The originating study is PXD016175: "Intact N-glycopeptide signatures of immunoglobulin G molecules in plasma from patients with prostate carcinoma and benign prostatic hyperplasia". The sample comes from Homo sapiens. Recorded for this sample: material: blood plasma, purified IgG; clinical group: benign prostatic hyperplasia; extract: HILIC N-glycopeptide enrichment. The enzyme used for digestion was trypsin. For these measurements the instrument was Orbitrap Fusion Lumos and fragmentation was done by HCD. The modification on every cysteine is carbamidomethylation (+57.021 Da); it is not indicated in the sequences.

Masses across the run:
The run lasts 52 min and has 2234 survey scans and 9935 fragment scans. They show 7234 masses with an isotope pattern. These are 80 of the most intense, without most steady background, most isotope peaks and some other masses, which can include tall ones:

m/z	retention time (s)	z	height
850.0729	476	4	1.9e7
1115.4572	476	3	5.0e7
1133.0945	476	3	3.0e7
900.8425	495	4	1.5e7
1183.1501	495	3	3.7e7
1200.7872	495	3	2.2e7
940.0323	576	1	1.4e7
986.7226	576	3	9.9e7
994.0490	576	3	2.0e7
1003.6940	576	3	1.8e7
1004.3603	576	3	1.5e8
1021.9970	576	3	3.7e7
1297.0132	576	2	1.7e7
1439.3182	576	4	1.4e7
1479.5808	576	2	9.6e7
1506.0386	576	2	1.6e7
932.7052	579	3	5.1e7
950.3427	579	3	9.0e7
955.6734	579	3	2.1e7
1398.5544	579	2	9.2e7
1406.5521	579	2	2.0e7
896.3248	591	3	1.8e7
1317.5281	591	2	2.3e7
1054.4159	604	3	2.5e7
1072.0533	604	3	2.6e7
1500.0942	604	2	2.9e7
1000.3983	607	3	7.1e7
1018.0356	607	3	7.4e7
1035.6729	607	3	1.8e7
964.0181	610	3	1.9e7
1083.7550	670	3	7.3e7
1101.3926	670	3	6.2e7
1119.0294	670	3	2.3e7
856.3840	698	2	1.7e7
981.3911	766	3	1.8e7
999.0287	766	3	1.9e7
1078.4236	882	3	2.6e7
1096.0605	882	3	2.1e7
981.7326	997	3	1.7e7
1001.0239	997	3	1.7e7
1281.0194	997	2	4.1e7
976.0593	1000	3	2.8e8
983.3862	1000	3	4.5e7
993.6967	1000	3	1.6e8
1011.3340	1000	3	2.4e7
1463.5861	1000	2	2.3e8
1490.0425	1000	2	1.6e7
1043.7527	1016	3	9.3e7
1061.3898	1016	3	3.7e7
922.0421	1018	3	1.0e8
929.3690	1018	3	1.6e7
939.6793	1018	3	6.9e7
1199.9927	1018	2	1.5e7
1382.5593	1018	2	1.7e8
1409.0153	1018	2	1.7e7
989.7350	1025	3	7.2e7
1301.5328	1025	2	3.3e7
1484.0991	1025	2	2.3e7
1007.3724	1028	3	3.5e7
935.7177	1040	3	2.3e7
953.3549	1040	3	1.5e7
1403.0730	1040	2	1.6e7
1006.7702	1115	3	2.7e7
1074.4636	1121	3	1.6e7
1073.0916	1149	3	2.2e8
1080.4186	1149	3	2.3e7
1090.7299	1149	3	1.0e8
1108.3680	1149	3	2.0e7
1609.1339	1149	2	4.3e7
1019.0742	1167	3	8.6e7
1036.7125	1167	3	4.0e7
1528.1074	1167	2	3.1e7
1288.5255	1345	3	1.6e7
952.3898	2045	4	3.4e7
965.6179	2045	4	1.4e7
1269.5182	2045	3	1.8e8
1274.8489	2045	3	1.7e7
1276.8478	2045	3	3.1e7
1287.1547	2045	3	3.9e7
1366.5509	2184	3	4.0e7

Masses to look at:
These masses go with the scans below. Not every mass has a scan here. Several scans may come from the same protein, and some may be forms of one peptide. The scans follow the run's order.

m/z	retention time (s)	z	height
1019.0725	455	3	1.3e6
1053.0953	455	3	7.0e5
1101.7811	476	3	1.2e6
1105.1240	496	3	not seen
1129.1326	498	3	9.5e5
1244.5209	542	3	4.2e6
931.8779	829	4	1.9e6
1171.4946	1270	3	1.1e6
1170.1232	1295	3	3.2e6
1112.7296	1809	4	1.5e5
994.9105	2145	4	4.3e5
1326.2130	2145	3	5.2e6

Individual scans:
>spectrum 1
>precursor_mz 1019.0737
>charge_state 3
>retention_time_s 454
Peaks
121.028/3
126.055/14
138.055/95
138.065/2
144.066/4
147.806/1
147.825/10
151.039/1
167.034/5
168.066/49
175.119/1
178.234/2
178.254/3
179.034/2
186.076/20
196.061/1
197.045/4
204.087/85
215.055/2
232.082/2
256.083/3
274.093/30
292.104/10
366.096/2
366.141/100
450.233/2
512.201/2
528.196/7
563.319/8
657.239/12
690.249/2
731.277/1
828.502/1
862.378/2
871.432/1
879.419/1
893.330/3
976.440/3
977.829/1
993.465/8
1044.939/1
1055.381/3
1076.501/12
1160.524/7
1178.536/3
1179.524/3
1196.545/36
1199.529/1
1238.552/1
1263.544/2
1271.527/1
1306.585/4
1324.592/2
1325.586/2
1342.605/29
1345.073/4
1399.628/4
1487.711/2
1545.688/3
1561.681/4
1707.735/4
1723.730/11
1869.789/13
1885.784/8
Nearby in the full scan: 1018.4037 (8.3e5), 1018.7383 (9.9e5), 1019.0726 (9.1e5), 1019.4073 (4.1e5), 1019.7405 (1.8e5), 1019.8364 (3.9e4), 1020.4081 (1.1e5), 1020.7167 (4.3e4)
Sequence: N(+2059.73)NSDISSTR via the M+2 peak
Certainty: 0.90
Fragment annotation:
ox HexNAc fragment: 138.055
ox HexNAc fragment: 144.066
ox HexNAc-2H2O: 168.066
y1: 175.119
ox HexNAc-H2O: 186.076
ox HexNAc: 204.087
ox NeuAc-H2O: 274.093
ox NeuAc: 292.104
ox HexHexNAc: 366.141
y4: 450.233
ox HexHexNAcFuc: 512.201
ox Hex2HexNAc: 528.196
y5: 563.319
ox HexHexNAcNeuAc: 657.239
y8-NH3: 862.378
y8: 879.419
Y0: 993.465
Y1: 1196.545
Y1+Fuc: 1342.605
Y2: 1399.628
Y2+Fuc: 1545.688
Y3: 1561.681
Y4: 1723.730
Y5: 1885.784

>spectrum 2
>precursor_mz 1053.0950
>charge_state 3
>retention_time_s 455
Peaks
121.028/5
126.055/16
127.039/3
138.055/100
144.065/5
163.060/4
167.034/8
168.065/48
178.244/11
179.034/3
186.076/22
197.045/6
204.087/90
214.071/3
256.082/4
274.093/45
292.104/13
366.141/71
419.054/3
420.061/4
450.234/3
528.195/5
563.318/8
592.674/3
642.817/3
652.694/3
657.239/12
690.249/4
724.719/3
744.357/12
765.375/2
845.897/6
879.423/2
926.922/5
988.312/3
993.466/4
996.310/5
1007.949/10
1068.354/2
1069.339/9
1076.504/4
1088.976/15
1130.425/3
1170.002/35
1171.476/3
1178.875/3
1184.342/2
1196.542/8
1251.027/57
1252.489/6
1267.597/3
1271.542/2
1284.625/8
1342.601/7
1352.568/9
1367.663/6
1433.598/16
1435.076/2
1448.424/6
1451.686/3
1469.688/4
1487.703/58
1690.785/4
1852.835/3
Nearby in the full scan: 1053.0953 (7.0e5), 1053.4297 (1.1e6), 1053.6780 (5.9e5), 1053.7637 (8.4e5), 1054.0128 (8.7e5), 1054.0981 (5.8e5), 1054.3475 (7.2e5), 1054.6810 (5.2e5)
Sequence: YKN(+1872.65)NSDISSTR
Certainty: 0.90
Fragment annotation:
ox HexNAc fragment: 138.055
ox HexNAc fragment: 144.065
ox HexNAc-2H2O: 168.065
ox HexNAc-H2O: 186.076
ox HexNAc: 204.087
ox NeuAc-H2O: 274.093
ox NeuAc: 292.104
ox HexHexNAc: 366.141
y4: 450.234
ox Hex2HexNAc: 528.195
y5: 563.318
Y0^2+: 642.817
ox HexHexNAcNeuAc: 657.239
Y1^2+: 744.357
y7: 765.375
Y2^2+: 845.897
y8: 879.423
Y3^2+: 926.922
y9: 993.466
Y4^2+: 1007.949
Y5^2+: 1088.976
Y0: 1284.625
Y1: 1487.703
Y2: 1690.785
Y3: 1852.835

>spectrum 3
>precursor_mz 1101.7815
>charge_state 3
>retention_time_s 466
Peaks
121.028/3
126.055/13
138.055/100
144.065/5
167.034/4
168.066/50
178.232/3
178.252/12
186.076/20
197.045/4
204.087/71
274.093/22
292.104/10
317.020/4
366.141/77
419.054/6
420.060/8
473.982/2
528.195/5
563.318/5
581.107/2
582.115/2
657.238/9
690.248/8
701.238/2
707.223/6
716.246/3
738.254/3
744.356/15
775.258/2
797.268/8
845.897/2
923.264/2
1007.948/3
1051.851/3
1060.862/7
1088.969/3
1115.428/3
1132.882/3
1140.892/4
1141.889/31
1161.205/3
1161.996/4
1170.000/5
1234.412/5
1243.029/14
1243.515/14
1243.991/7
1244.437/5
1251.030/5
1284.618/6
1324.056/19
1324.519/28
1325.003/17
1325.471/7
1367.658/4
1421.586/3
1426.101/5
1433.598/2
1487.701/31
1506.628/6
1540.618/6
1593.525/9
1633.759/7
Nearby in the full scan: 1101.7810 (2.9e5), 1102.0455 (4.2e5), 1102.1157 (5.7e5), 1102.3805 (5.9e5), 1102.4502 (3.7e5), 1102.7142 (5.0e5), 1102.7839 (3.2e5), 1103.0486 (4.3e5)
Sequence: no confident match

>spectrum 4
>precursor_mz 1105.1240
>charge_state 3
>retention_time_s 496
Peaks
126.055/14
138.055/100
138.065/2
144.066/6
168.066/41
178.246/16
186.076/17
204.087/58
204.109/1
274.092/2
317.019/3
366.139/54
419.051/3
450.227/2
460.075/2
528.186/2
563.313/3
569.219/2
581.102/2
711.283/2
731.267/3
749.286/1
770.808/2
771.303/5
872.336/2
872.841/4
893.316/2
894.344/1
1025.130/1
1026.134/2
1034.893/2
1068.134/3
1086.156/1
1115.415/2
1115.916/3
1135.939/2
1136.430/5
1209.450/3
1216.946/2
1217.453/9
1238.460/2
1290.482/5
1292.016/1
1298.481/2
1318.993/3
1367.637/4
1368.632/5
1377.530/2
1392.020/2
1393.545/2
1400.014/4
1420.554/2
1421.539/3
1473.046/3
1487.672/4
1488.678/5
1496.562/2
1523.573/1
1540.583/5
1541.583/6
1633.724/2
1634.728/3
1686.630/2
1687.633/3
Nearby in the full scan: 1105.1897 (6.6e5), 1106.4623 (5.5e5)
Sequence: not identified

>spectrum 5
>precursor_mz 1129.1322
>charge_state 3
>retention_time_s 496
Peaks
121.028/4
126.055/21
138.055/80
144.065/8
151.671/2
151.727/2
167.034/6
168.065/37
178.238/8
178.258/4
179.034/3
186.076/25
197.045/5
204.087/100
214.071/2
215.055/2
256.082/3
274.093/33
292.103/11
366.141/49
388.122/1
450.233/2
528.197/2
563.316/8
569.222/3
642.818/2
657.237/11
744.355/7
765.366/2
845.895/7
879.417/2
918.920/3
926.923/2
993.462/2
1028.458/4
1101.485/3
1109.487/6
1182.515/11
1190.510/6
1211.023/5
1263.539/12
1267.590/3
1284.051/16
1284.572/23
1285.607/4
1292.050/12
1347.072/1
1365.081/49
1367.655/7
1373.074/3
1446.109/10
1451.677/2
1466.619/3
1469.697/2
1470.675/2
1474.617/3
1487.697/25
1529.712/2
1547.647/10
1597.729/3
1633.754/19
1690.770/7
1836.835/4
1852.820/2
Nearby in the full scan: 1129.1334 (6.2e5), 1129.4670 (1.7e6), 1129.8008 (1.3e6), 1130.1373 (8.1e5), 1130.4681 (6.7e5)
Sequence: YKN(+2100.76)NSDISSTR
Certainty: 0.90
Fragment annotation:
ox HexNAc fragment: 138.055
ox HexNAc fragment: 144.065
ox HexNAc-2H2O: 168.065
ox HexNAc-H2O: 186.076
ox HexNAc: 204.087
ox NeuAc-H2O: 274.093
ox NeuAc: 292.103
ox HexHexNAc: 366.141
y4: 450.233
ox Hex2HexNAc: 528.197
y5: 563.316
Y0^2+: 642.818
ox HexHexNAcNeuAc: 657.237
Y1^2+: 744.355
Y2^2+: 845.895
y8: 879.417
Y2+Fuc^2+: 918.920
Y3^2+: 926.923
y9: 993.462
Y1: 1487.697
Y1+Fuc: 1633.754
Y2: 1690.770
Y2+Fuc: 1836.835
Y3: 1852.820

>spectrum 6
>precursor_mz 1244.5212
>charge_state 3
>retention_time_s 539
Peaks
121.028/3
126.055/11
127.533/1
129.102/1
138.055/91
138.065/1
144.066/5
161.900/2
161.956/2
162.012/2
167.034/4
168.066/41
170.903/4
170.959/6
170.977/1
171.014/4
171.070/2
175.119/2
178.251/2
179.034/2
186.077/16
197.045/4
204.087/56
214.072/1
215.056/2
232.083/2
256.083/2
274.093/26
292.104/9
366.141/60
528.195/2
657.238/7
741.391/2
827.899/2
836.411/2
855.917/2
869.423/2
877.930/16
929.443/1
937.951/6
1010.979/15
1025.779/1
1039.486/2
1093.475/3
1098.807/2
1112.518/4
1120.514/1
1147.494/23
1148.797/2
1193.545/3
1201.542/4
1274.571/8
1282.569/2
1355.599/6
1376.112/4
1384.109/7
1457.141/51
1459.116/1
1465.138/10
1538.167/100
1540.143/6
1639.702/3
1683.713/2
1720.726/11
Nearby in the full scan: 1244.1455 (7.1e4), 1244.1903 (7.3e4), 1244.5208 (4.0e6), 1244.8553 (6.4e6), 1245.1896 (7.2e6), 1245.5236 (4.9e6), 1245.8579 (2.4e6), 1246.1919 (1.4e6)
Sequence: unidentified

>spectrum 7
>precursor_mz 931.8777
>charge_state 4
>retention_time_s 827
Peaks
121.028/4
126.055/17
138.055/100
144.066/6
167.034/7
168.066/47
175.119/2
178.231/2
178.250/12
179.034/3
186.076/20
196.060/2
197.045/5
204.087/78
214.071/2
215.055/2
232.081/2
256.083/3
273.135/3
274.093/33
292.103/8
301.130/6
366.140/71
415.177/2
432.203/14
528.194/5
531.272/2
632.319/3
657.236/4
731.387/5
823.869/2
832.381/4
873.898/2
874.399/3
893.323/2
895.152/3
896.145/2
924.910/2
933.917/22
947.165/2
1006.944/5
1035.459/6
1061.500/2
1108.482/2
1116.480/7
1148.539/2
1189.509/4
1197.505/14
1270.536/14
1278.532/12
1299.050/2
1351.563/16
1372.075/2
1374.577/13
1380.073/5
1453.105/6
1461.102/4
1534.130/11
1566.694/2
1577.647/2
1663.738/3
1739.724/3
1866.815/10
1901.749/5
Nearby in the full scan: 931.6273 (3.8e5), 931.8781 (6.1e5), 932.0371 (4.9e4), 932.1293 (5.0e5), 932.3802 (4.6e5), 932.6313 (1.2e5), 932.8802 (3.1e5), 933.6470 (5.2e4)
Sequence: HYTN(+2059.73)SSQDVTVPCR via the M+1 peak
Certainty: 0.90
Fragment annotation:
ox HexNAc fragment: 138.055
ox HexNAc fragment: 144.066
ox HexNAc-2H2O: 168.066
y1: 175.119
ox HexNAc-H2O: 186.076
ox HexNAc: 204.087
a2: 273.135
ox NeuAc-H2O: 274.093
ox NeuAc: 292.103
b2: 301.130
ox HexHexNAc: 366.140
y3-NH3: 415.177
y3: 432.203
ox Hex2HexNAc: 528.194
y4: 531.272
y5: 632.319
ox HexHexNAcNeuAc: 657.236
y6: 731.387
Y0^2+: 832.381
Y1^2+: 933.917
Y1+Fuc^2+: 1006.944
Y2^2+: 1035.459
y9: 1061.500
Y2+Fuc^2+: 1108.482
y10: 1148.539
Y4^2+: 1197.505
Y5^2+: 1278.532
Y0: 1663.738

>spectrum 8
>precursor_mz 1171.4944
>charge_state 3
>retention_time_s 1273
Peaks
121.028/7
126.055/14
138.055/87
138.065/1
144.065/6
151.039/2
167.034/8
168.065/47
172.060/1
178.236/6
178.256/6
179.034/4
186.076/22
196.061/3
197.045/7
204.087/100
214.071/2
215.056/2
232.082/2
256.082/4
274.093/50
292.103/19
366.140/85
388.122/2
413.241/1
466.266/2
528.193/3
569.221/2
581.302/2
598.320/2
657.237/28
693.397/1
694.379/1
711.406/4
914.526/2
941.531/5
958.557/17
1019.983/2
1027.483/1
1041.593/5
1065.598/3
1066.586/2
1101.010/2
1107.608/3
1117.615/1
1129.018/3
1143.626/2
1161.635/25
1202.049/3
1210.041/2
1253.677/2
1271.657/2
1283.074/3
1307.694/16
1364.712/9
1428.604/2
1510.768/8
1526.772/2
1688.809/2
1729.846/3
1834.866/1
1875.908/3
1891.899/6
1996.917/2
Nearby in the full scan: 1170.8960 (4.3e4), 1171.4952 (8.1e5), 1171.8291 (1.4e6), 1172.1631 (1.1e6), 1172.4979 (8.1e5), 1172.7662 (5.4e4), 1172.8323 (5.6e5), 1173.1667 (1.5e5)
Sequence: TPLTAN(+2553.91)ITK
Certainty: 0.90
Fragment annotation:
ox HexNAc fragment: 138.055
ox HexNAc fragment: 144.065
ox HexNAc-2H2O: 168.065
ox HexNAc-H2O: 186.076
ox HexNAc: 204.087
ox NeuAc-H2O: 274.093
ox NeuAc: 292.103
ox HexHexNAc: 366.140
b4: 413.241
b5-H2O: 466.266
ox Hex2HexNAc: 528.193
b6-NH3: 581.302
b6: 598.320
ox HexHexNAcNeuAc: 657.237
b7-H2O: 693.397
b7-NH3: 694.379
b7: 711.406
Y0: 958.557
Y1: 1161.635
Y1+Fuc: 1307.694
Y2: 1364.712
Y2+Fuc: 1510.768
Y3: 1526.772
Y4: 1688.809

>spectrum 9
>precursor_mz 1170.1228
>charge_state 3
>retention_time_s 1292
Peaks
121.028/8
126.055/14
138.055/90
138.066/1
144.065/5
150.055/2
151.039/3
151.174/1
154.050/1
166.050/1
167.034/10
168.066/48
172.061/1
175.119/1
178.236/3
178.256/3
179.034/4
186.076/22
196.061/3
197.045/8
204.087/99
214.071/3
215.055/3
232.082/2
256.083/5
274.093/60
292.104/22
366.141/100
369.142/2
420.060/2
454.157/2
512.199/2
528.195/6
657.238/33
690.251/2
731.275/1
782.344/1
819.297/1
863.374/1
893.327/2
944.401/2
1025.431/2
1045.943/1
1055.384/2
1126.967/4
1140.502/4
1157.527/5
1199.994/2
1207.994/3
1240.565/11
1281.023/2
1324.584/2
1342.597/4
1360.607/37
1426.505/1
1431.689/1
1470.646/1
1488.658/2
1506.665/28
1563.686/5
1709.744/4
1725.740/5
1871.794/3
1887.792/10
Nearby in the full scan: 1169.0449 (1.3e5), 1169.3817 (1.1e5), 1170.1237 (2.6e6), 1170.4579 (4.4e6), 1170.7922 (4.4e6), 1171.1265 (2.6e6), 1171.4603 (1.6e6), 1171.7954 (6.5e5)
Sequence: unassigned

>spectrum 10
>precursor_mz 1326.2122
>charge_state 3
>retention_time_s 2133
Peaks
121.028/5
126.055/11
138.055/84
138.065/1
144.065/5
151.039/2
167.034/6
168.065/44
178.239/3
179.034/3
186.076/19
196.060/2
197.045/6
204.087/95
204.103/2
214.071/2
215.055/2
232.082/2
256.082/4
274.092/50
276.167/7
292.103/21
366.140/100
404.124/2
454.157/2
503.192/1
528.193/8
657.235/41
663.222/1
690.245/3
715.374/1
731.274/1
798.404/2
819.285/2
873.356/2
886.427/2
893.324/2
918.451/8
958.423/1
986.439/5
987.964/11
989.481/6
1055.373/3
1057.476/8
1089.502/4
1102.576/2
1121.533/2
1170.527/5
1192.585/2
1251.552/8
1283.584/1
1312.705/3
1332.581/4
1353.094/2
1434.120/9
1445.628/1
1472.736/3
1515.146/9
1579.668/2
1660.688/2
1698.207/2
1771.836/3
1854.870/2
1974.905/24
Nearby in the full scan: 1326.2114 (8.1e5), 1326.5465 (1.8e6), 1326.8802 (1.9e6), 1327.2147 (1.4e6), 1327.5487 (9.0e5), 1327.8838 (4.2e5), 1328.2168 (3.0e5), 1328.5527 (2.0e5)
Sequence: VCQDCPLLAPLN(+2204.77)DTR
Certainty: 0.90
Fragment annotation:
ox HexNAc fragment: 138.055
ox HexNAc fragment: 144.065
ox HexNAc-2H2O: 168.065
ox HexNAc-H2O: 186.076
ox HexNAc: 204.087
ox NeuAc-H2O: 274.092
y2: 276.167
ox NeuAc: 292.103
ox HexHexNAc: 366.140
int. CQD: 404.124
b4: 503.192
ox Hex2HexNAc: 528.193
ox HexHexNAcNeuAc: 657.235
b5: 663.222
y6: 715.374
b7: 873.356
Y0^2+: 886.427
b8: 986.439
Y1^2+: 987.964
b9: 1057.476
Y2^2+: 1089.502
Y3^2+: 1170.527
Y4^2+: 1251.552
Y5^2+: 1332.581
Y0: 1771.836
Y1: 1974.905

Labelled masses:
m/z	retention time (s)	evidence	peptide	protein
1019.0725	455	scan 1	N(+2059.73)NSDISSTR via the M+2 peak	IGHM
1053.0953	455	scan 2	YKN(+1872.65)NSDISSTR	IGHM
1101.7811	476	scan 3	unknown	-
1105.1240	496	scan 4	unknown	-
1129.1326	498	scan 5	YKN(+2100.76)NSDISSTR	IGHM
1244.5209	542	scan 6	unknown	-
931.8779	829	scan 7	HYTN(+2059.73)SSQDVTVPCR via the M+1 peak	Immunoglobulin alpha-2 heavy chain (P0DOX2) (or a close relative)
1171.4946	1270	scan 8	TPLTAN(+2553.91)ITK	Immunoglobulin alpha-2 heavy chain (P0DOX2) (or a close relative)
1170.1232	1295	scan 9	unknown	-
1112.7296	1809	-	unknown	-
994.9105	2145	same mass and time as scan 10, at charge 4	VCQDCPLLAPLN(+2204.77)DTR	AHSG
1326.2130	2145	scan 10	VCQDCPLLAPLN(+2204.77)DTR	AHSG

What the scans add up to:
- Scans 1, 2 and 5: 2 peptides of Immunoglobulin heavy constant mu (IGHM, P01871). These scans cover residues 44-54 of its 474 residues.
- Scans 7 and 8: 2 peptides of Immunoglobulin alpha-2 heavy chain (P0DOX2). These scans cover residues 204-217 and 315-323 of its 455 residues. Each could also come from a close relative.